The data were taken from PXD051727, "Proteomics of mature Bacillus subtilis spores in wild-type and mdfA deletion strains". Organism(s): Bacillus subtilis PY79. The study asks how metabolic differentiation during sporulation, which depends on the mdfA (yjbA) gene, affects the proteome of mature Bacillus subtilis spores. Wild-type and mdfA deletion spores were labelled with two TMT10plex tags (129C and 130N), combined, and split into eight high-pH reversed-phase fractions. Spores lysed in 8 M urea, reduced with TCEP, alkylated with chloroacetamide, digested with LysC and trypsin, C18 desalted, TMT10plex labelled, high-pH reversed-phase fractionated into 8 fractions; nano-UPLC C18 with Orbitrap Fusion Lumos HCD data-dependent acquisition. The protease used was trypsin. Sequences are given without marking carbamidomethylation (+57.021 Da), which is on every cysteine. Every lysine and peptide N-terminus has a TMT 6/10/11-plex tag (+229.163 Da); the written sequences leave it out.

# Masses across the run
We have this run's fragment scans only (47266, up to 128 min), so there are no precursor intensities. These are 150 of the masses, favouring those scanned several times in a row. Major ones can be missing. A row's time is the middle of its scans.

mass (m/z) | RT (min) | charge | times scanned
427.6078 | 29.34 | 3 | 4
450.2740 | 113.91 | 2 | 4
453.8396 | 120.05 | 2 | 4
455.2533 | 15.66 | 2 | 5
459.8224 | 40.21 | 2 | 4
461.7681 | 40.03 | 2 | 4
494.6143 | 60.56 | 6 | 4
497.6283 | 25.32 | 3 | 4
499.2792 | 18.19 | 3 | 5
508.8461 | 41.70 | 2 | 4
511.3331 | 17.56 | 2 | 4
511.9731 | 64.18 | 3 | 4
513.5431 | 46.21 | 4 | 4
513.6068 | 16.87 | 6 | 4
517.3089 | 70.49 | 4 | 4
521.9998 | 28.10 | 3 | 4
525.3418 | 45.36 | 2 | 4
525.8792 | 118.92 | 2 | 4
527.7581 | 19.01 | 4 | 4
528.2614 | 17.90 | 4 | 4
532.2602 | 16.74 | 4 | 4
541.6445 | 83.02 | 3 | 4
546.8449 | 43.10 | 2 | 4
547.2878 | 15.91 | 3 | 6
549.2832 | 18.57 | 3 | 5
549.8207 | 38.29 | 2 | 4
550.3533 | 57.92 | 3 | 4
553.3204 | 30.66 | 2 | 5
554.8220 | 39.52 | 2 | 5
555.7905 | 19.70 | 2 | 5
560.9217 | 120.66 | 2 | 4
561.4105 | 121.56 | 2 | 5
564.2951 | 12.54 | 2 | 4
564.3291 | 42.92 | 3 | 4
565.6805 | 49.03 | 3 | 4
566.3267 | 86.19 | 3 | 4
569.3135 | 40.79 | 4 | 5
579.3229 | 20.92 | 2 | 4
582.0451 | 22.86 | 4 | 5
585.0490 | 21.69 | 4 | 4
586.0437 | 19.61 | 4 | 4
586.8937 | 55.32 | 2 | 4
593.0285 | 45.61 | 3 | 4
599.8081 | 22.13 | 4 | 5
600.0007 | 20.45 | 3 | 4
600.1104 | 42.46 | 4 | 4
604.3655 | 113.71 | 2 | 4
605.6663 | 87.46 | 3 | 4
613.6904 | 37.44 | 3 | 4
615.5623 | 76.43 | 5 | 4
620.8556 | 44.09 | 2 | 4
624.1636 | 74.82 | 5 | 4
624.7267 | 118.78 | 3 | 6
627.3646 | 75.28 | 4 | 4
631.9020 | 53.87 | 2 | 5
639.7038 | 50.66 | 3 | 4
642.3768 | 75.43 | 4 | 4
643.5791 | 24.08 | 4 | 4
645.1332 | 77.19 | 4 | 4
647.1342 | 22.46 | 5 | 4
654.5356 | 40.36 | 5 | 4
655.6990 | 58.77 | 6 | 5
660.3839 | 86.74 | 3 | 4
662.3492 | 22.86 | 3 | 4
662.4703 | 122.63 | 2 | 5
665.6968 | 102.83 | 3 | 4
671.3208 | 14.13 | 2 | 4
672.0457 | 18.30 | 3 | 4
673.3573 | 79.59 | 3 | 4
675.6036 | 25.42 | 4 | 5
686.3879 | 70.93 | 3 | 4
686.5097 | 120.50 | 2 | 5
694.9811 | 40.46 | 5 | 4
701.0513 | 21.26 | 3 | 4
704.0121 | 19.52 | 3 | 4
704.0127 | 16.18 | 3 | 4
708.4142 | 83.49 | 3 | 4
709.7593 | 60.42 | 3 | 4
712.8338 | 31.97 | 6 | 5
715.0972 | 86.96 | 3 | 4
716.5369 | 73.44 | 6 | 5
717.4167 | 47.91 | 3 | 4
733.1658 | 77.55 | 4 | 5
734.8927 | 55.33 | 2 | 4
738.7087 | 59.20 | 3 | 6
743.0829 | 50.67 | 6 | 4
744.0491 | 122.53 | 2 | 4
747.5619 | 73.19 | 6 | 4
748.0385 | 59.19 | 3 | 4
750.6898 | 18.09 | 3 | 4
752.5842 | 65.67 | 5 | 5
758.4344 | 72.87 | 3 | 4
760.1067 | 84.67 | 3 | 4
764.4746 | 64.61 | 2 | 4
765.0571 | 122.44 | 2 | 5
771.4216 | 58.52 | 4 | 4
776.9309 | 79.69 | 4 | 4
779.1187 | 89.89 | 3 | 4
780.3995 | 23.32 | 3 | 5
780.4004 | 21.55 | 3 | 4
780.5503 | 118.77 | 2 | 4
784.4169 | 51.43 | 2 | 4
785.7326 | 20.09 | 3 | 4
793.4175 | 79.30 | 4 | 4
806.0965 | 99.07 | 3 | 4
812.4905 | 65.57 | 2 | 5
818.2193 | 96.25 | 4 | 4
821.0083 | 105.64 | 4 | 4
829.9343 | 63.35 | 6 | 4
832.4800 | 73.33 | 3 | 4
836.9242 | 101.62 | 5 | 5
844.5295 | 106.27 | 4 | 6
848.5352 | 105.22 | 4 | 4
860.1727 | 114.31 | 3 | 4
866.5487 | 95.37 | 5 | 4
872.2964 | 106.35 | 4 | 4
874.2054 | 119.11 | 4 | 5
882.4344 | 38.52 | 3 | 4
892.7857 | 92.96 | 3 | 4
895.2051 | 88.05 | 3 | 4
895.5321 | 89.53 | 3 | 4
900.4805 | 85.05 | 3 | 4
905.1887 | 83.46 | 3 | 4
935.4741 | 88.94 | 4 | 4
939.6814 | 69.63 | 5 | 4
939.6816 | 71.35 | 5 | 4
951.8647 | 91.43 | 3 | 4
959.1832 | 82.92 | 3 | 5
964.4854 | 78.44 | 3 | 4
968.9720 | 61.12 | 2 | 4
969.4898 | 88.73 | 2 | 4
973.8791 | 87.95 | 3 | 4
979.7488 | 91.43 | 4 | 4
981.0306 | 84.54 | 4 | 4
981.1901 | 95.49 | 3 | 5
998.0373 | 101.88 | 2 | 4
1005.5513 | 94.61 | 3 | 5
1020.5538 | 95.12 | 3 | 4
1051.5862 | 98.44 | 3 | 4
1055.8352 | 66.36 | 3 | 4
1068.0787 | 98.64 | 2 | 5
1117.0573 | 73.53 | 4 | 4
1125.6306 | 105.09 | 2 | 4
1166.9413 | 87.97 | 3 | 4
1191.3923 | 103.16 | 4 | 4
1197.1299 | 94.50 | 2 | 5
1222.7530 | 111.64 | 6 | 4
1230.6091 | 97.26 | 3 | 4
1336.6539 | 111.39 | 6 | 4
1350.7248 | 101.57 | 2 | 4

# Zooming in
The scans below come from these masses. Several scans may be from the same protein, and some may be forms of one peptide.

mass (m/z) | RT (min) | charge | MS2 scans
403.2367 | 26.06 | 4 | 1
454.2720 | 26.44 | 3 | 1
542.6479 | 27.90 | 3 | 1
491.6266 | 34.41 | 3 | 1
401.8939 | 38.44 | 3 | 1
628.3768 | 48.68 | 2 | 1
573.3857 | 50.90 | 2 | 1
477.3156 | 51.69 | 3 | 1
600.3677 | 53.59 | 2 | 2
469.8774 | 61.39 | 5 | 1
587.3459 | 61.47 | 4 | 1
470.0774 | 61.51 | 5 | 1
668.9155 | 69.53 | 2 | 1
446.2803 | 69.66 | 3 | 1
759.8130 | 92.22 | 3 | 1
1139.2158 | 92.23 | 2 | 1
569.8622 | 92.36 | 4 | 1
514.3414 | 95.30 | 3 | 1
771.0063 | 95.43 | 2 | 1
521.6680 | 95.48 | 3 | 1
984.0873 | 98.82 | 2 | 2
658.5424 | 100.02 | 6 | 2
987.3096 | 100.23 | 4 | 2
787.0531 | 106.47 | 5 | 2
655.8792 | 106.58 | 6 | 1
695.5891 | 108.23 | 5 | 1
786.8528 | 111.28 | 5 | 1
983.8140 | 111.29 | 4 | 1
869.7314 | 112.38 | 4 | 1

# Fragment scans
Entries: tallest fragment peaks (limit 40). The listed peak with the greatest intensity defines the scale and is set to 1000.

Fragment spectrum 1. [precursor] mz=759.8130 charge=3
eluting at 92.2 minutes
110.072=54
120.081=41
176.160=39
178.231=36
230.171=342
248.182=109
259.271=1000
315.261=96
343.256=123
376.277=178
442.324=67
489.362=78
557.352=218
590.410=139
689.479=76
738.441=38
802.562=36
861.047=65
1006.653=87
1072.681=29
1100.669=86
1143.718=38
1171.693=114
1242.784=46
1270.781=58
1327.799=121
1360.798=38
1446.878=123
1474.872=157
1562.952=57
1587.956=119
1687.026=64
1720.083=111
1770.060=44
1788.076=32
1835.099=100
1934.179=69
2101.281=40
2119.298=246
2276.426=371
Fragment matches: 120.08 (imm(F)); 230.17 (intact tag); 315.26 (a1); 343.26 (b1); 376.28 (y1); 442.32 (b2); 489.36 (y2); 557.35 (b3); 590.41 (y3); 689.48 (y4); 802.56 (y5); 1006.65 (y7); 1072.68 (a6); 1100.67 (b6); 1242.78 (a8); 1270.78 (b8); 1327.80 (b9); 1446.88 (a10); 1474.87 (b10); 1587.96 (b11); 1687.03 (b12); 1720.08 (y12); 1770.06 (b13-H2O); 1788.08 (b13); 1835.10 (y13); 1934.18 (y14); 2276.43 (precursor)
Assignment: IVDGKEAVGFLVTIK selected as M+1
How sure: 99%
Alternative assignments: none
Protein: Dihydrolipoyllysine-residue succinyltransferase component of 2-oxoglutarate dehydrogenase complex (odhB, P16263)

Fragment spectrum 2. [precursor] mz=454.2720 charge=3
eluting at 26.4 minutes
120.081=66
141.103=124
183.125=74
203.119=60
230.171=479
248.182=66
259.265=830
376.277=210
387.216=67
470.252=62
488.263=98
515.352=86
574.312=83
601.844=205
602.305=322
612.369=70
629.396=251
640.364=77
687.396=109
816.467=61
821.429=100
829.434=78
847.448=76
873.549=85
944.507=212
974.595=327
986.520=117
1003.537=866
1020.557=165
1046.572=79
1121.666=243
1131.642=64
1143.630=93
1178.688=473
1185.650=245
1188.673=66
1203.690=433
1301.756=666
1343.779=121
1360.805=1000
Fragment matches: 230.17 (intact tag); 376.28 (y1); 470.25 (b2-H2O); 488.26 (b2); 515.35 (y2-NH3); 629.40 (y3-NH3); 829.43 (b5); 873.55 (y5); 1360.81 (precursor)
Assignment: EERANRK
How sure: 45%
Alternative assignments: none
Protein: Membrane protein (SC09_Contig17orf00029, A0A0D1L3J9), if the peptide is right

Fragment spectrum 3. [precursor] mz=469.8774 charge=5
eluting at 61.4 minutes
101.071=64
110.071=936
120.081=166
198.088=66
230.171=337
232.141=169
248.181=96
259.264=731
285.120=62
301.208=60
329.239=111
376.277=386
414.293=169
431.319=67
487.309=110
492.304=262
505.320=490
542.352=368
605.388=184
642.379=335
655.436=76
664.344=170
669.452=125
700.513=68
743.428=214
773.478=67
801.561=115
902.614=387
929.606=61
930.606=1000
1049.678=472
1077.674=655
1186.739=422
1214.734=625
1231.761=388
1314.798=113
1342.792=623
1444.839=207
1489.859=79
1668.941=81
Fragment matches: 101.07 (imm(Q)); 110.07 (imm(H)); 120.08 (imm(F)); 230.17 (intact tag); 376.28 (y1); 487.31 (y2-H2O); 505.32 (y2); 642.38 (y3); 700.51 (b2); 743.43 (y4); 801.56 (b3); 902.61 (a4); 930.61 (b4); 1049.68 (a5); 1077.67 (b5); 1186.74 (a6); 1214.73 (b6); 1314.80 (a7); 1342.79 (b7); 1489.86 (b8)
Assignment: LKTEFHQFITHEK
How sure: 99%
Alternative assignments: none
Protein: Uncharacterized EAL-domain containing protein YkuI (ykuI, O35014)

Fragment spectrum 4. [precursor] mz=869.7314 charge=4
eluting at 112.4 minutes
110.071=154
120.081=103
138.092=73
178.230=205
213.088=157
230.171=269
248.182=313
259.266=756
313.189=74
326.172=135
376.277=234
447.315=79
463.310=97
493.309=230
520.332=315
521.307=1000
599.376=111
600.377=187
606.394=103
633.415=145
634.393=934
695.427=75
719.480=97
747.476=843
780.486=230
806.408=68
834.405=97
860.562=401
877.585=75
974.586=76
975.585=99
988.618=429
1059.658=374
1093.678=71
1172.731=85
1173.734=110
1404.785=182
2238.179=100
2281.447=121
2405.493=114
Fragment matches: 110.07 (imm(H)); 120.08 (imm(F)); 213.09 (PD internal); 230.17 (intact tag); 313.19 (LQA internal); 326.17 (LPD internal); 376.28 (y1); 463.31 (y2); 493.31 (a3); 520.33 (y3); 521.31 (b3); 606.39 (a4); 633.42 (y4); 634.39 (b4); 719.48 (a5); 747.48 (b5); 780.49 (y5); 860.56 (b6); 988.62 (b7); 1059.66 (b8); 1172.73 (b9); 1173.73 (b9 iso1); 1404.79 (y11-CH4SO); 2238.18 (y18-CH4SO)
Assignment: GPHILLQALPDIIEEHPDVMM(ox)VFIGSK selected as M+2
How sure: 50%
Alternative assignments: GPHILLQALPDIIEEHPDVM(ox)MVFIGSK selected as M+2 (40%)
Protein: Spore coat protein SA (cotSA, P46915)

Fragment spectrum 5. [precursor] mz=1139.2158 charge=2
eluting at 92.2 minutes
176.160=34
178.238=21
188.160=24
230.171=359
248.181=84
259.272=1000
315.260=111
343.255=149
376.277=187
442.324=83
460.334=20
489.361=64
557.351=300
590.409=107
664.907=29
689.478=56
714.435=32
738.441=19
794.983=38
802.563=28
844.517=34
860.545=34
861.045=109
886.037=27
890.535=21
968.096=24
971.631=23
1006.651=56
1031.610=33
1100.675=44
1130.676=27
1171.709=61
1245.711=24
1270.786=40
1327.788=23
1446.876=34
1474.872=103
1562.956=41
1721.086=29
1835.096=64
Fragment matches: 230.17 (intact tag); 315.26 (a1); 343.26 (b1); 376.28 (y1); 442.32 (b2); 489.36 (y2); 557.35 (b3); 590.41 (y3); 689.48 (y4); 802.56 (y5); 860.55 (y12²⁺); 861.05 (y12²⁺ iso1); 971.63 (b5); 1006.65 (y7); 1100.68 (b6); 1171.71 (b7); 1270.79 (b8); 1446.88 (a10); 1474.87 (b10); 1835.10 (y13)
Assignment: IVDGKEAVGFLVTIK selected as M+1
How sure: 99%
Alternative assignments: none
Protein: Dihydrolipoyllysine-residue succinyltransferase component of 2-oxoglutarate dehydrogenase complex (odhB, P16263)

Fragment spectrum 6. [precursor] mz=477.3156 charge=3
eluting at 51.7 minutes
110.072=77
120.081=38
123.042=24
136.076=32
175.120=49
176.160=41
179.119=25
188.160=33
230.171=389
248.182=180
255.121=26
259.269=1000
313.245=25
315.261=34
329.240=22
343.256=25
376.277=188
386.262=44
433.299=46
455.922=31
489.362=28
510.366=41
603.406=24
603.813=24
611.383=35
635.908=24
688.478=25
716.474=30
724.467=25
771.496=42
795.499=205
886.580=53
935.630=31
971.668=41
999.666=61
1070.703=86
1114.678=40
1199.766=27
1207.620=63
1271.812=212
Fragment matches: 175.12 (y1); 230.17 (intact tag); 688.48 (a2); 716.47 (b2); 886.58 (b4); 971.67 (a5); 999.67 (b5); 1070.70 (b6)
Assignment: KELGIALAR selected as M+1
How sure: 80%
Alternative assignments: none
Protein: Catechol-2,3-dioxygenase (catE, P54721), if the peptide is right

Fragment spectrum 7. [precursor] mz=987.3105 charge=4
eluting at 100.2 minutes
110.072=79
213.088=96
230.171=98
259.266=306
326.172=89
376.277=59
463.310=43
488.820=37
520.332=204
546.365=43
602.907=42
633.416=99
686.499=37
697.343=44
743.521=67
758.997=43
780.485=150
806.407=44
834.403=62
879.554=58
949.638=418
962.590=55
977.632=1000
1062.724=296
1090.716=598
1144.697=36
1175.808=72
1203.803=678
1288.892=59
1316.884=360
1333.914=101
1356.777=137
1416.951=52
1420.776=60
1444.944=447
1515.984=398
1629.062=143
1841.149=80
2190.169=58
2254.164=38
Fragment matches: 110.07 (imm(H)); 213.09 (PD internal); 230.17 (intact tag); 326.17 (LPD internal); 376.28 (y1); 463.31 (y2); 520.33 (y3); 633.42 (y4); 686.50 (b2); 697.34 (PDIIEE internal); 743.52 (b3); 780.49 (y5); 879.55 (y6); 949.64 (a5); 962.59 (y7-CH4SO); 977.63 (b5); 1062.72 (a6); 1090.72 (b6); 1175.81 (a7); 1203.80 (b7); 1288.89 (a8); 1316.88 (b8); 1416.95 (a9); 1420.78 (y11-CH4SO); 1444.94 (b9); 1515.98 (b10); 1629.06 (b11); 1841.15 (b13); 2254.16 (y18-CH4SO)
Assignment: VKGPHILLQALPDIIEEHPDVM(ox)M(ox)VFIGSK
How sure: 99%
Alternative assignments: none
Protein: Spore coat protein SA (cotSA, P46915)

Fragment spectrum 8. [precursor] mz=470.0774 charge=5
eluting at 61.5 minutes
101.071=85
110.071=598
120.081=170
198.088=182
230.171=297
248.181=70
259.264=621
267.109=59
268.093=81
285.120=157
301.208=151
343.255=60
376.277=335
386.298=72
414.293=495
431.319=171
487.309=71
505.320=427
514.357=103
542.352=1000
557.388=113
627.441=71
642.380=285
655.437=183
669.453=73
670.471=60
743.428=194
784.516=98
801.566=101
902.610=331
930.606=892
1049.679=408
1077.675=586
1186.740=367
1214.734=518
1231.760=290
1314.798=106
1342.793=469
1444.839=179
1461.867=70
Fragment matches: 101.07 (imm(Q)); 110.07 (imm(H)); 120.08 (imm(F)); 230.17 (intact tag); 267.11 (HE internal); 343.26 (b1); 376.28 (y1); 487.31 (y2-H2O); 505.32 (y2); 642.38 (y3); 743.43 (y4); 801.57 (b3); 902.61 (a4); 930.61 (b4); 1049.68 (a5); 1077.68 (b5); 1186.74 (a6); 1214.73 (b6); 1314.80 (a7); 1342.79 (b7)
Assignment: LKTEFHQFITHEK selected as M+1
How sure: 99%
Alternative assignments: none
Protein: Uncharacterized EAL-domain containing protein YkuI (ykuI, O35014)

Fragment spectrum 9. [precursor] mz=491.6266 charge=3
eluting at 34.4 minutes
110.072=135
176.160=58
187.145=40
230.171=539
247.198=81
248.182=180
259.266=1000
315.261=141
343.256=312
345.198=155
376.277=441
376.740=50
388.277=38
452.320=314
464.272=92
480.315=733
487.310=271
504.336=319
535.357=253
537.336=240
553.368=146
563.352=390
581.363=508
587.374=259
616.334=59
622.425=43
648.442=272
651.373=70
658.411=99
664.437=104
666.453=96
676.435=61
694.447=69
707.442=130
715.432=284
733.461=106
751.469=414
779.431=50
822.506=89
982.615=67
Fragment matches: 110.07 (imm(H)); 230.17 (intact tag); 315.26 (a1); 343.26 (b1); 376.28 (y1); 452.32 (a2); 480.32 (b2); 487.31 (y2-NH3); 504.34 (y2); 553.37 (a3); 563.35 (b3-H2O); 581.36 (b3); 587.37 (y3-CH4SO); 651.37 (y3); 658.41 (y4-CH4SO); 666.45 (a4); 676.44 (b4-H2O); 694.45 (b4); 715.43 (y5-CH4SO); 733.46 (b5-H2O); 751.47 (b5); 779.43 (y5); 822.51 (b6)
Assignment: LHTLGAM(ox)QK
How sure: 99%
Alternative assignments: none
Protein: Spore coat protein SA (cotSA, P46915)

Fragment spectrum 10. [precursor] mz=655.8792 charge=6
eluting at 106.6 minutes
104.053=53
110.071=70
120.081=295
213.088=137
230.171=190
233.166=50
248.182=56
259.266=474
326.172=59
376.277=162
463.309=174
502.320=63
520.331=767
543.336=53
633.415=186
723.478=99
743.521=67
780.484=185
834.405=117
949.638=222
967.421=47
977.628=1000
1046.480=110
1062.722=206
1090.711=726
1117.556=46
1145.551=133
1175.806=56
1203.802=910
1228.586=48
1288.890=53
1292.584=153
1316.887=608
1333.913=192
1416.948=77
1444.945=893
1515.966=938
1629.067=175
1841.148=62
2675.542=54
Against scan 7, this peptide measures about 15.98 Da lighter. Recurring here: that scan's b9, b11, b13, y1, y2, y3, y4 and y5.
Fragment matches: 104.05 (imm(M)); 110.07 (imm(H)); 120.08 (imm(F)); 213.09 (PD internal); 230.17 (intact tag); 326.17 (LPD internal); 376.28 (y1); 463.31 (y2); 502.32 (y3-H2O); 520.33 (y3); 633.42 (y4); 743.52 (b3); 780.48 (y5); 949.64 (a5); 977.63 (b5); 1062.72 (a6); 1090.71 (b6); 1175.81 (a7); 1203.80 (b7); 1288.89 (a8); 1316.89 (b8); 1416.95 (a9); 1444.95 (b9); 1629.07 (b11); 1841.15 (b13)
Assignment: VKGPHILLQALPDIIEEHPDVMM(ox)VFIGSK
How sure: 55%
Alternative assignments: VKGPHILLQALPDIIEEHPDVM(ox)MVFIGSK (40%)
Protein: Spore coat protein SA (cotSA, P46915)

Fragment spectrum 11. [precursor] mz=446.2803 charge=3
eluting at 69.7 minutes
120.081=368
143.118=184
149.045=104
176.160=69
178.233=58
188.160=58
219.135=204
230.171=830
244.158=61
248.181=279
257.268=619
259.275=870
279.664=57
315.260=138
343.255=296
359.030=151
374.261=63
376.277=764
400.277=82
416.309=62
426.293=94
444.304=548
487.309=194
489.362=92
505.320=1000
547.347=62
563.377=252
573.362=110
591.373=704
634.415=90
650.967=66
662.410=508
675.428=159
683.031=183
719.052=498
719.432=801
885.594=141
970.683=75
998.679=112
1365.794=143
Fragment matches: 120.08 (imm(F)); 230.17 (intact tag); 244.16 (y2-H2O²⁺); 315.26 (a1); 343.26 (b1); 376.28 (y1); 416.31 (a2); 426.29 (b2-H2O); 444.30 (b2); 487.31 (y2-H2O); 505.32 (y2); 563.38 (a3); 573.36 (b3-H2O); 591.37 (b3); 634.42 (a4); 662.41 (b4); 675.43 (y4); 719.43 (b5)
Assignment: LTFAGIEK
How sure: 99%
Alternative assignments: none
Protein: Dihydrolipoyllysine-residue succinyltransferase component of 2-oxoglutarate dehydrogenase complex (odhB, P16263)

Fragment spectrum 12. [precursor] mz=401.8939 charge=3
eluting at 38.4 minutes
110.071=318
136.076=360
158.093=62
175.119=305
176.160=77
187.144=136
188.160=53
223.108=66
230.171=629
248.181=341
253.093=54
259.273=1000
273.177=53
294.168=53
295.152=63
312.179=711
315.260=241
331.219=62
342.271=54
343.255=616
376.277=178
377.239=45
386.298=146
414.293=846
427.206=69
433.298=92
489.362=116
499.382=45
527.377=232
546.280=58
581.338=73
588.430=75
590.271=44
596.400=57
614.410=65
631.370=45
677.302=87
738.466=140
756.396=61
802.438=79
Fragment matches: 110.07 (imm(H)); 136.08 (imm(Y)); 158.09 (y1-NH3); 175.12 (y1); 230.17 (intact tag); 253.09 (DH internal); 294.17 (y2-H2O); 295.15 (y2-NH3); 312.18 (y2); 315.26 (a1); 343.26 (b1); 386.30 (a2); 414.29 (b2); 427.21 (y3); 499.38 (a3); 527.38 (b3); 590.27 (y4); 596.40 (b4-H2O); 614.41 (b4); 677.30 (y5)
Assignment: IALSYDHR
How sure: 99%
Alternative assignments: none
Protein: Dihydrolipoyllysine-residue succinyltransferase component of 2-oxoglutarate dehydrogenase complex (odhB, P16263)

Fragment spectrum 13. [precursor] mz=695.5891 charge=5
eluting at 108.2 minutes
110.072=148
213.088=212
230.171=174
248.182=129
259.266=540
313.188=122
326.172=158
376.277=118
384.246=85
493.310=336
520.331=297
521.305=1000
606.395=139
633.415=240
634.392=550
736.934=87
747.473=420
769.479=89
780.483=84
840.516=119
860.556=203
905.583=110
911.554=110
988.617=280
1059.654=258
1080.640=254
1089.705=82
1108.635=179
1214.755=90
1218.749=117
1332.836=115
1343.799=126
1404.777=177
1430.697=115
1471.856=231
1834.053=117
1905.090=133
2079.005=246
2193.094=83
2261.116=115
Fragment matches: 110.07 (imm(H)); 213.09 (PD internal); 230.17 (intact tag); 313.19 (LQA internal); 326.17 (LPD internal); 376.28 (y1); 384.25 (b2); 493.31 (a3); 520.33 (y3); 521.31 (b3); 606.40 (a4); 633.42 (y4); 634.39 (b4); 747.47 (b5); 780.48 (y5); 860.56 (b6); 988.62 (b7); 1059.65 (b8); 1404.78 (y11-CH4SO)
Assignment: GPHILLQALPDIIEEHPDVMM(ox)VFIGSK
How sure: 50%
Alternative assignments: GPHILLQALPDIIEEHPDVM(ox)MVFIGSK (40%)
Protein: Spore coat protein SA (cotSA, P46915)

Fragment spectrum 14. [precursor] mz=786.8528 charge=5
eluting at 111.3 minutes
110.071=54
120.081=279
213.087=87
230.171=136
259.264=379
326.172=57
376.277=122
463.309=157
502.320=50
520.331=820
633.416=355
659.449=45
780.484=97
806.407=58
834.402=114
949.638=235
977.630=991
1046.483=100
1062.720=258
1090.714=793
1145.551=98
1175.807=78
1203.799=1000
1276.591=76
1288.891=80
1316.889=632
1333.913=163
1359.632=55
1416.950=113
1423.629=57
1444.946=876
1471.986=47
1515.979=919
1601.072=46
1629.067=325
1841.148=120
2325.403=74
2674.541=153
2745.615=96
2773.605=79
Against scan 7, the neutral mass is about 15.99 Da lighter. The peaks in common include scan 7's b10, b11, b13, y1, y2, y3, y4 and y5.
Fragment matches: 110.07 (imm(H)); 120.08 (imm(F)); 213.09 (PD internal); 230.17 (intact tag); 326.17 (LPD internal); 376.28 (y1); 463.31 (y2); 502.32 (y3-H2O); 520.33 (y3); 633.42 (y4); 780.48 (y5); 949.64 (a5); 977.63 (b5); 1062.72 (a6); 1090.71 (b6); 1175.81 (a7); 1203.80 (b7); 1288.89 (a8); 1316.89 (b8); 1416.95 (a9); 1444.95 (b9); 1515.98 (b10); 1601.07 (a11); 1629.07 (b11); 1841.15 (b13); 2325.40 (b17); 2674.54 (b20); 2745.62 (a21); 2773.61 (b21)
Assignment: VKGPHILLQALPDIIEEHPDVMM(ox)VFIGSK
How sure: 60%
Alternative assignments: VKGPHILLQALPDIIEEHPDVM(ox)MVFIGSK (35%)
Protein: Spore coat protein SA (cotSA, P46915)

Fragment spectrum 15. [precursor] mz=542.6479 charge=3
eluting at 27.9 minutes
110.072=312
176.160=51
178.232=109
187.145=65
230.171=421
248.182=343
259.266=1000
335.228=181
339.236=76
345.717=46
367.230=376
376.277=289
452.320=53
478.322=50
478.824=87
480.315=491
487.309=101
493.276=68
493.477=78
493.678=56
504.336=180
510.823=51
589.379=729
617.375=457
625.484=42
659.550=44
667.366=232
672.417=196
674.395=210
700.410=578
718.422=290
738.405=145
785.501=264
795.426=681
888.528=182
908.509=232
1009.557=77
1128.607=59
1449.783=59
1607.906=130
Fragment matches: 110.07 (imm(H)); 230.17 (intact tag); 339.24 (a1); 367.23 (b1); 376.28 (y1); 452.32 (a2); 480.32 (b2); 487.31 (y2-NH3); 504.34 (y2); 589.38 (a3); 617.38 (b3); 667.37 (y3); 700.41 (b4-H2O); 718.42 (b4); 738.41 (y4); 795.43 (y5); 888.53 (b6); 908.51 (y6); 1009.56 (y7); 1128.61 (y8-H2O)
Assignment: HLHTLGAM(diox)QK
How sure: 90%
Alternative assignments: none
Protein: Spore coat protein SA (cotSA, P46915)

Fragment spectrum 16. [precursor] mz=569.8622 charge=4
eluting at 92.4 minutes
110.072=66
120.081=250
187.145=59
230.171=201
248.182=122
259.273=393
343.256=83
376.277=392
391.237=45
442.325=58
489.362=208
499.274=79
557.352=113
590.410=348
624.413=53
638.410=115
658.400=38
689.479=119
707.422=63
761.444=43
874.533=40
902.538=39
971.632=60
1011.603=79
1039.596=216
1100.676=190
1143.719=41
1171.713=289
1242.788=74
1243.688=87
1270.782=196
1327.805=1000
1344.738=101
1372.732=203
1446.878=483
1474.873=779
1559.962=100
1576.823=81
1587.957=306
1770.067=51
Fragment matches: 120.08 (imm(F)); 230.17 (intact tag); 343.26 (b1); 376.28 (y1); 442.33 (b2); 489.36 (y2); 557.35 (b3); 590.41 (y3); 689.48 (y4); 971.63 (b5); 1100.68 (b6); 1143.72 (a7); 1171.71 (b7); 1242.79 (a8); 1270.78 (b8); 1327.81 (b9); 1446.88 (a10); 1474.87 (b10); 1559.96 (a11); 1587.96 (b11); 1770.07 (b13-H2O)
Assignment: IVDGKEAVGFLVTIK
How sure: 99%
Alternative assignments: none
Protein: Dihydrolipoyllysine-residue succinyltransferase component of 2-oxoglutarate dehydrogenase complex (odhB, P16263)

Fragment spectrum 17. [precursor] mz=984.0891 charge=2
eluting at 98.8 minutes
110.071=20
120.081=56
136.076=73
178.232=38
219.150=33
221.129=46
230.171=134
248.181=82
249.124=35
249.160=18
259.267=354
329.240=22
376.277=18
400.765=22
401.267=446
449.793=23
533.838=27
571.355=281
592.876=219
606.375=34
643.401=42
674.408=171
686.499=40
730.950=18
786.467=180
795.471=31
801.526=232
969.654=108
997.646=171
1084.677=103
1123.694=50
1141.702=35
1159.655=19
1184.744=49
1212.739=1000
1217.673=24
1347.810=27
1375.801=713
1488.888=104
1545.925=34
Fragment matches: 120.08 (imm(F)); 136.08 (imm(Y)); 221.13 (TF-CO internal); 230.17 (intact tag); 249.12 (TF internal); 329.24 (b1); 571.36 (b7²⁺); 686.50 (b2); 786.47 (b11-H2O²⁺); 795.47 (b11²⁺); 801.53 (b3); 969.65 (a5); 997.65 (b5); 1084.68 (b6); 1123.69 (b7-H2O); 1141.70 (b7); 1184.74 (a8); 1212.74 (b8); 1347.81 (a9); 1375.80 (b9); 1488.89 (b10)
Assignment: VKDPVSGAYITFVI
How sure: 99%
Alternative assignments: none
Protein: Catechol-2,3-dioxygenase (catE, P54721)

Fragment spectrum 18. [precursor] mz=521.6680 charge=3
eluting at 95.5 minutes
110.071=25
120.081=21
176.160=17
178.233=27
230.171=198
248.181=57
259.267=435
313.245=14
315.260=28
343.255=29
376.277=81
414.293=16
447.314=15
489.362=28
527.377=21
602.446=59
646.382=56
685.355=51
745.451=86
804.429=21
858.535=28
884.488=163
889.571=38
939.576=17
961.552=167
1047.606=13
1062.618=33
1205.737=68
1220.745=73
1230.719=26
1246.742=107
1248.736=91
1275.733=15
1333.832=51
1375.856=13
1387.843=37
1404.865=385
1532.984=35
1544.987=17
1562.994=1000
Fragment matches: 230.17 (intact tag); 315.26 (a1); 343.26 (b1); 376.28 (y1); 414.29 (b2); 489.36 (y2); 527.38 (b3); 602.45 (y3); 961.55 (b7); 1220.75 (y9); 1562.99 (precursor)
Assignment: IALLSPDLLK + a sodium ion in place of a proton (+21.982 Da) (site open)
How sure: 40%
Alternative assignments: none
Protein: Uncharacterized EAL-domain containing protein YkuI (ykuI, O35014), if the peptide is right

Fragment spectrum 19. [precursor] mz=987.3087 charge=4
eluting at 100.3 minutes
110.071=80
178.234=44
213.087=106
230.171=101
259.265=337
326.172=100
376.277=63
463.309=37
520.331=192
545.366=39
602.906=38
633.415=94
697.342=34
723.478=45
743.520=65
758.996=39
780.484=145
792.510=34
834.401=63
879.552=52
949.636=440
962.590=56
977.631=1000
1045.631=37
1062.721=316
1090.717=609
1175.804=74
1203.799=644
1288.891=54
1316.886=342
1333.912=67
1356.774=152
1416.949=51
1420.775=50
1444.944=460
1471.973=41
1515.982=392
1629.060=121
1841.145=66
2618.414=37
The same precursor as scan 7 and at about the same time. The peaks in common include scan 7's b11, b13, y1, y2, y3, y4, y5 and y6.
Fragment matches: 110.07 (imm(H)); 213.09 (PD internal); 230.17 (intact tag); 326.17 (LPD internal); 376.28 (y1); 463.31 (y2); 520.33 (y3); 633.42 (y4); 697.34 (PDIIEE internal); 743.52 (b3); 780.48 (y5); 879.55 (y6); 949.64 (a5); 962.59 (y7-CH4SO); 977.63 (b5); 1062.72 (a6); 1090.72 (b6); 1175.80 (a7); 1203.80 (b7); 1288.89 (a8); 1316.89 (b8); 1416.95 (a9); 1420.78 (y11-CH4SO); 1444.94 (b9); 1515.98 (b10); 1629.06 (b11); 1841.15 (b13)
Assignment: VKGPHILLQALPDIIEEHPDVM(ox)M(ox)VFIGSK
How sure: 99%
Alternative assignments: none
Protein: Spore coat protein SA (cotSA, P46915)

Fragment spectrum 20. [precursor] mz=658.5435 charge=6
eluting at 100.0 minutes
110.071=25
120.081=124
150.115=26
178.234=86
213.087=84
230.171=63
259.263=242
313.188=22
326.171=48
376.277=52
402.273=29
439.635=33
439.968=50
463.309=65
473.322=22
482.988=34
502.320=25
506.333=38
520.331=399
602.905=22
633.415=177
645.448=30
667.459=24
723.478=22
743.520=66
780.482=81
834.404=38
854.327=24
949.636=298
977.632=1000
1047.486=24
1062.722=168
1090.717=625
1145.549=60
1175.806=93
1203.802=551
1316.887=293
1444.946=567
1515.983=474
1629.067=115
The same neutral mass as scan 7, at another charge and at about the same time. Recurring here: scan 7's b9, b10, b11, y1, y2, y3, y4 and y5.
Fragment matches: 110.07 (imm(H)); 120.08 (imm(F)); 213.09 (PD internal); 230.17 (intact tag); 313.19 (LQA internal); 326.17 (LPD internal); 376.28 (y1); 439.64 (b8³⁺); 439.97 (b8³⁺ iso1); 463.31 (y2); 502.32 (y3-H2O); 520.33 (y3); 633.42 (y4); 743.52 (b3); 780.48 (y5); 949.64 (a5); 977.63 (b5); 1062.72 (a6); 1090.72 (b6); 1175.81 (a7); 1203.80 (b7); 1316.89 (b8); 1444.95 (b9); 1515.98 (b10); 1629.07 (b11)
Assignment: VKGPHILLQALPDIIEEHPDVM(ox)M(ox)VFIGSK
How sure: 90%
Alternative assignments: none
Protein: Spore coat protein SA (cotSA, P46915)

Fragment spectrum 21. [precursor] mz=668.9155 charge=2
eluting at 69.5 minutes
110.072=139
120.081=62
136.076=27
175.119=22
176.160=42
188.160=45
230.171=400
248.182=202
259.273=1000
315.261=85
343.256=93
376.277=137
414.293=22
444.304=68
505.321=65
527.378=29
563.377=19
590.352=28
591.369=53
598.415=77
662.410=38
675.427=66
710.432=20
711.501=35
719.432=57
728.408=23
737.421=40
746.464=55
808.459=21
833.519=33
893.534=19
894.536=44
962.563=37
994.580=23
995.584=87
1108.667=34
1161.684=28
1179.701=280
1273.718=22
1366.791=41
The same neutral mass as scan 11, in a different charge state and at about the same time. Shared peaks include that scan's b1, b2, b3, b4, b5, y1, y2 and y4.
Fragment matches: 120.08 (imm(F)); 230.17 (intact tag); 315.26 (a1); 343.26 (b1); 376.28 (y1); 444.30 (b2); 505.32 (y2); 563.38 (a3); 591.37 (b3); 662.41 (b4); 675.43 (y4); 719.43 (b5); 746.46 (y5); 893.53 (y6); 994.58 (y7)
Assignment: LTFAGIEK
How sure: 99%
Alternative assignments: none
Protein: Dihydrolipoyllysine-residue succinyltransferase component of 2-oxoglutarate dehydrogenase complex (odhB, P16263)

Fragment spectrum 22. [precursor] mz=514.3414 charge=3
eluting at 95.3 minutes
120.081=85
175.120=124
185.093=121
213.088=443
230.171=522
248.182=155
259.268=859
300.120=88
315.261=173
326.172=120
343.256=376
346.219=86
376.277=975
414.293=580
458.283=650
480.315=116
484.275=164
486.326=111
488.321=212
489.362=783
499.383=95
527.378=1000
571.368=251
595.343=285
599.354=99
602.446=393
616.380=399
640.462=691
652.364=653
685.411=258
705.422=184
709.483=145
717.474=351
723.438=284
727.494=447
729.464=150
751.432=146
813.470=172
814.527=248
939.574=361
Fragment matches: 185.09 (SP internal); 213.09 (PD internal); 230.17 (intact tag); 300.12 (SPD internal); 315.26 (a1); 326.17 (PDL internal); 343.26 (b1); 376.28 (y1); 414.29 (b2); 489.36 (y2); 499.38 (a3); 527.38 (b3); 602.45 (y3); 640.46 (b4); 709.48 (b5-H2O); 717.47 (y4); 727.49 (b5); 814.53 (y5); 939.57 (b7)
Assignment: IALLSPDLLK
How sure: 99%
Alternative assignments: none
Protein: Uncharacterized EAL-domain containing protein YkuI (ykuI, O35014)
Probably co-isolated: IDINQLQSLLR, charge 3, m/z 514.65; its peaks: 175.12 (y1); 458.28 (b2); 488.32 (y4); 571.37 (b3); 616.38 (y5); 685.41 (b4); 729.46 (y6); 813.47 (b5)

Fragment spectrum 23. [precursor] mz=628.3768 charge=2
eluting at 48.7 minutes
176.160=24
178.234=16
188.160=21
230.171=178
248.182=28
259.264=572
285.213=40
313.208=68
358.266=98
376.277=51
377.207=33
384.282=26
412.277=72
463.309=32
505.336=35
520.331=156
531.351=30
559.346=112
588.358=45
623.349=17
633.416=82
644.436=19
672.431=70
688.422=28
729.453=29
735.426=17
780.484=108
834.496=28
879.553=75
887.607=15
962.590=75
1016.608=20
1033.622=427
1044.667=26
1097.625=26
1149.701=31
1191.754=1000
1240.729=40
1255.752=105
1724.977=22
Against scan 19, this peptide measures about 2690.47 Da lighter. Shared peaks include scan 19's y1, y2, y3, y4, y5 and y6.
Fragment matches: 230.17 (intact tag); 358.27 (y1-H2O); 376.28 (y1); 377.21 (b1); 412.28 (b2-CH4SO); 463.31 (y2); 520.33 (y3); 559.35 (b3-CH4SO); 623.35 (b3); 633.42 (y4); 672.43 (b4-CH4SO); 729.45 (b5-CH4SO); 780.48 (y5); 879.55 (y6); 1255.75 (precursor)
Assignment: M(ox)VFIGSK
How sure: 90%
Alternative assignments: none
Protein: Spore coat protein SA (cotSA, P46915)

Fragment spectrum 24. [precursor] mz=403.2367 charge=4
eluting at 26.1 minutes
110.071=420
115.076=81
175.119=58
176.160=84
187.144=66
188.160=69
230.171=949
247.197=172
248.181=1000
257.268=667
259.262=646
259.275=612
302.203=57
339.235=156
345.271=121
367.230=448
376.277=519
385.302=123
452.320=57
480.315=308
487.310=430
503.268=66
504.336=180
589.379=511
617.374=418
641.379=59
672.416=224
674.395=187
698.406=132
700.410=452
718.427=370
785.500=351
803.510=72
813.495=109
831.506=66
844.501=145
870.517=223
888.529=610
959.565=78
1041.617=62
Compared with scan 9, this peptide measures about 137.06 Da heavier. Shared peaks include scan 9's y1 and y2. Shifted by that mass: that scan's b1 to 480.32 (b2 here), b2 to 617.37 (b3 here), b3 to 718.43 (b4 here), b4 to 831.51 (b5 here), b5 to 888.53 (b6 here).
Fragment matches: 110.07 (imm(H)); 230.17 (intact tag); 339.24 (a1); 367.23 (b1); 376.28 (y1); 452.32 (a2); 480.32 (b2); 487.31 (y2-NH3); 504.34 (y2); 589.38 (a3); 617.37 (b3); 700.41 (b4-H2O); 718.43 (b4); 803.51 (a5); 813.50 (b5-H2O); 831.51 (b5); 870.52 (b6-H2O); 888.53 (b6); 959.57 (b7)
Assignment: HLHTLGAM(ox)QK
How sure: 99%
Alternative assignments: none
Protein: Spore coat protein SA (cotSA, P46915)

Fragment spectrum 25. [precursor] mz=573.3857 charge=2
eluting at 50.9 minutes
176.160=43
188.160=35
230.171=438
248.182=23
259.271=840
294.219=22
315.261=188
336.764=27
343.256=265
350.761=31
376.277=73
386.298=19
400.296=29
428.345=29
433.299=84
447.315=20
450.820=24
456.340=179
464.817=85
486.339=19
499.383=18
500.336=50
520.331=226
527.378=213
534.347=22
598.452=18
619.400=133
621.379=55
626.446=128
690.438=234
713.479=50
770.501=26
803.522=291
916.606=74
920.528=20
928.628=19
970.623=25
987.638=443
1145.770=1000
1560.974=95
Fragment matches: 230.17 (intact tag); 315.26 (a1); 343.26 (b1); 376.28 (y1); 428.35 (a2); 433.30 (y2); 456.34 (b2); 499.38 (a3); 520.33 (y3); 527.38 (b3); 598.45 (a4); 619.40 (y4); 626.45 (b4); 690.44 (y5); 713.48 (b5); 770.50 (b6); 803.52 (y6); 1145.77 (precursor)
Assignment: IIAVSGK
How sure: 99%
Alternative assignments: none
Protein: Uncharacterized membrane protein YcsG (ycsG, P42964)

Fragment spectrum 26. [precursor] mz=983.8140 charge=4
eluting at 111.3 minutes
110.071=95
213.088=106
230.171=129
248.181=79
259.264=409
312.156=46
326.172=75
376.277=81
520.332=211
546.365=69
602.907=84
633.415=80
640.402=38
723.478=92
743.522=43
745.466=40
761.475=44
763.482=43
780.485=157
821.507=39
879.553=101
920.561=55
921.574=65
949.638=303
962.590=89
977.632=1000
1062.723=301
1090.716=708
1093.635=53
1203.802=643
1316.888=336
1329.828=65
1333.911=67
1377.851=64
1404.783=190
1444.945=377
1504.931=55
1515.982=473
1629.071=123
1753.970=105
Fragment matches: 110.07 (imm(H)); 213.09 (PD internal); 230.17 (intact tag); 312.16 (PDV internal); 326.17 (LPD internal); 376.28 (y1); 520.33 (y3); 633.42 (y4); 743.52 (b3); 780.49 (y5); 879.55 (y6); 949.64 (a5); 962.59 (y7-CH4SO); 977.63 (b5); 1062.72 (a6); 1090.72 (b6); 1093.64 (y8-CH4SO); 1203.80 (b7); 1316.89 (b8); 1404.78 (y11-CH4SO); 1444.95 (b9); 1515.98 (b10); 1629.07 (b11)
Assignment: VKGPHILLQALPDIIEEHPDVMM(ox)VFIGSK selected as M+2
How sure: 45%
Alternative assignments: VKGPHILLQALPDIIEEHPDVM(ox)MVFIGSK selected as M+2 (40%)
Protein: Spore coat protein SA (cotSA, P46915)

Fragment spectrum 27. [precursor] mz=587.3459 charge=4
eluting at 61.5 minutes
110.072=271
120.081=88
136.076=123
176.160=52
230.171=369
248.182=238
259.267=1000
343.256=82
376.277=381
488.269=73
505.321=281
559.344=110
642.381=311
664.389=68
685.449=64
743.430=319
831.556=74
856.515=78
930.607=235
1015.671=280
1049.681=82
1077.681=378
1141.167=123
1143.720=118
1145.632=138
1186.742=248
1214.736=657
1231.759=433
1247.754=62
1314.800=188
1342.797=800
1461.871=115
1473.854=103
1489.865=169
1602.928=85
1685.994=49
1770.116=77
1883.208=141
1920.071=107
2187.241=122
Fragment matches: 110.07 (imm(H)); 120.08 (imm(F)); 230.17 (intact tag); 343.26 (b1); 376.28 (y1); 505.32 (y2); 642.38 (y3); 743.43 (y4); 856.52 (y5); 930.61 (b4); 1049.68 (a5); 1077.68 (b5); 1186.74 (a6); 1214.74 (b6); 1314.80 (a7); 1342.80 (b7); 1461.87 (a8); 1489.87 (b8); 1685.99 (b10-H2O)
Assignment: LKTEFHQFITHEK selected as M+1
How sure: 99%
Alternative assignments: none
Protein: Uncharacterized EAL-domain containing protein YkuI (ykuI, O35014)

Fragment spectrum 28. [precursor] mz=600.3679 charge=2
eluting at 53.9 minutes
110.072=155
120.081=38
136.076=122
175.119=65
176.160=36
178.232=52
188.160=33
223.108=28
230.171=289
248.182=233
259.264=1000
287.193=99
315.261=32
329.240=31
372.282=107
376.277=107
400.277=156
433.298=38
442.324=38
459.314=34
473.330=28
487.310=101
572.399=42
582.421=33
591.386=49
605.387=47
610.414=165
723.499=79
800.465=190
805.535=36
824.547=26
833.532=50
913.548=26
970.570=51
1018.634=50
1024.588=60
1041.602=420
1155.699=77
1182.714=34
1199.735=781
Fragment matches: 175.12 (y1); 230.17 (intact tag); 287.19 (b1); 372.28 (a2); 400.28 (b2); 582.42 (a4); 610.41 (b4); 723.50 (b5); 800.47 (y7); 824.55 (b6); 913.55 (y8); 1199.74 (precursor)
Assignment: GLPIITSNR
How sure: 99%
Alternative assignments: none
Protein: Spore coat protein SA (cotSA, P46915)

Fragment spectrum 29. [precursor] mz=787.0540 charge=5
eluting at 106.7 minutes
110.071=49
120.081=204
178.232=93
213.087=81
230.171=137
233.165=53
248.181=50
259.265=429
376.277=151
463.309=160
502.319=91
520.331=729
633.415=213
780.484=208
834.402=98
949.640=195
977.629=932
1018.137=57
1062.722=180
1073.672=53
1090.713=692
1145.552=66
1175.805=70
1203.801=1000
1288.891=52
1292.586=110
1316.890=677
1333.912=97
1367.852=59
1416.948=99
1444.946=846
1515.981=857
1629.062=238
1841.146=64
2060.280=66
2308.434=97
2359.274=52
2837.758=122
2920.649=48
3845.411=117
Fragment matches: 110.07 (imm(H)); 120.08 (imm(F)); 213.09 (PD internal); 230.17 (intact tag); 376.28 (y1); 463.31 (y2); 502.32 (y3-H2O); 520.33 (y3); 633.42 (y4); 780.48 (y5); 949.64 (a5); 977.63 (b5); 1062.72 (a6); 1090.71 (b6); 1175.81 (a7); 1203.80 (b7); 1288.89 (a8); 1316.89 (b8); 1416.95 (a9); 1444.95 (b9); 1515.98 (b10); 1629.06 (b11); 1841.15 (b13)
Assignment: VKGPHILLQALPDIIEEHPDVMM(ox)VFIGSK selected as M+1
How sure: 45%
Alternative assignments: VKGPHILLQALPDIIEEHPDVM(ox)MVFIGSK selected as M+1 (40%)
Protein: Spore coat protein SA (cotSA, P46915)

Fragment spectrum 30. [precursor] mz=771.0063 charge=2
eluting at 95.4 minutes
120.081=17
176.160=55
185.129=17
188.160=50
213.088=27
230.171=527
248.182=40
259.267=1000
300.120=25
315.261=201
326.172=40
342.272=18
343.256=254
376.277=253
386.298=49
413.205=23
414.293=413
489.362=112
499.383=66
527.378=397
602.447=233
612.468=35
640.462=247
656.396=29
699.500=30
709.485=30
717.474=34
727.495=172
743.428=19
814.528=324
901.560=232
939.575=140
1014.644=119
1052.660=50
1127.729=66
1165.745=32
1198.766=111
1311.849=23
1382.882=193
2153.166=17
Same neutral mass as scan 22, in a different charge state and at about the same time. The peaks in common include that scan's b4, b5, b7, y1, y2, y3, y4 and y5.
Fragment matches: 185.13 (AL internal); 213.09 (PD internal); 230.17 (intact tag); 300.12 (SPD internal); 315.26 (a1); 326.17 (PDL internal); 343.26 (b1); 376.28 (y1); 386.30 (a2); 413.21 (LSPD internal); 414.29 (b2); 489.36 (y2); 499.38 (a3); 527.38 (b3); 602.45 (y3); 612.47 (a4); 640.46 (b4); 699.50 (a5); 709.49 (b5-H2O); 717.47 (y4); 727.50 (b5); 814.53 (y5); 901.56 (y6); 939.58 (b7); 1014.64 (y7); 1052.66 (b8); 1127.73 (y8); 1165.75 (b9); 1198.77 (y9)
Assignment: IALLSPDLLK
How sure: 99%
Alternative assignments: none
Protein: Uncharacterized EAL-domain containing protein YkuI (ykuI, O35014)

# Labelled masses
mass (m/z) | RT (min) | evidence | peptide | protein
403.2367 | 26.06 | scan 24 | HLHTLGAM(ox)QK | cotSA
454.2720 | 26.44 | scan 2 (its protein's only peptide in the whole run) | EERANRK (only a guess) | Membrane protein (A0A0D1L3J9), if the peptide is right (rests on one peptide)
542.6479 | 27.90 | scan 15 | HLHTLGAM(diox)QK | cotSA
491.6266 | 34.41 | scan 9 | LHTLGAM(ox)QK | cotSA
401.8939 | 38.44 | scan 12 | IALSYDHR | odhB
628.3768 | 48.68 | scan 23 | M(ox)VFIGSK | cotSA
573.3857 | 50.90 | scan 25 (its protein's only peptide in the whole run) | IIAVSGK | ycsG (rests on one peptide)
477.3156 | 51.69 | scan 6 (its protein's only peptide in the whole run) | KELGIALAR selected as M+1 (uncertain) | catE, if the peptide is right (rests on one peptide)
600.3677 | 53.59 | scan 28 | GLPIITSNR | cotSA
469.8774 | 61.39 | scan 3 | LKTEFHQFITHEK | ykuI
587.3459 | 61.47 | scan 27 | LKTEFHQFITHEK selected as M+1 | ykuI
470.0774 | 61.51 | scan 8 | LKTEFHQFITHEK selected as M+1 | ykuI
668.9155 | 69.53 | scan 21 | LTFAGIEK | odhB
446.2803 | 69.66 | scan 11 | LTFAGIEK | odhB
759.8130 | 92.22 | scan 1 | IVDGKEAVGFLVTIK selected as M+1 | odhB
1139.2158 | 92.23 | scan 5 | IVDGKEAVGFLVTIK selected as M+1 | odhB
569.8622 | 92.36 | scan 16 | IVDGKEAVGFLVTIK | odhB
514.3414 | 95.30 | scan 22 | IALLSPDLLK | ykuI
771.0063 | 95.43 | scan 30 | IALLSPDLLK | ykuI
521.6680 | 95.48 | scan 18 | IALLSPDLLK + a sodium ion in place of a proton (+21.982 Da) (site open) (only a guess) | ykuI, if the peptide is right
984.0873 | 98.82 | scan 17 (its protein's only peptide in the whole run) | VKDPVSGAYITFVI | catE (rests on one peptide)
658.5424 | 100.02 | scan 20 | VKGPHILLQALPDIIEEHPDVM(ox)M(ox)VFIGSK | cotSA
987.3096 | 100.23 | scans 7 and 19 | VKGPHILLQALPDIIEEHPDVM(ox)M(ox)VFIGSK | cotSA
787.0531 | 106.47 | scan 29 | VKGPHILLQALPDIIEEHPDVMM(ox)VFIGSK selected as M+1 (site uncertain) | cotSA
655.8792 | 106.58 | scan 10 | VKGPHILLQALPDIIEEHPDVMM(ox)VFIGSK (site uncertain) | cotSA
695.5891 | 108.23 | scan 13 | GPHILLQALPDIIEEHPDVMM(ox)VFIGSK (site uncertain) | cotSA
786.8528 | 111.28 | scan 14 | VKGPHILLQALPDIIEEHPDVMM(ox)VFIGSK (site uncertain) | cotSA
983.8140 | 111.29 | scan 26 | VKGPHILLQALPDIIEEHPDVMM(ox)VFIGSK selected as M+2 (site uncertain) | cotSA
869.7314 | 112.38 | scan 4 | GPHILLQALPDIIEEHPDVMM(ox)VFIGSK selected as M+2 (site uncertain) | cotSA

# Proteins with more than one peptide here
- Scans 1, 5, 11, 12, 16 and 21: 3 peptides of Dihydrolipoyllysine-residue succinyltransferase component of 2-oxoglutarate dehydrogenase complex (odhB, P16263). These scans cover residues 301-308 and 382-404 of its 417 residues.
- Scans 3, 8, 22, 27 and 30: 2 peptides of Uncharacterized EAL-domain containing protein YkuI (ykuI, O35014). These scans cover residues 164-173 and 250-262 of its 407 residues. Scan 18 may belong here too.
- Scans 4, 7, 9, 10, 13, 14, 15, 19, 20, 23, 24, 26, 28 and 29: 6 peptides of Spore coat protein SA (cotSA, P46915). These scans cover residues 203-231, 244-253 and 298-306 of its 377 residues.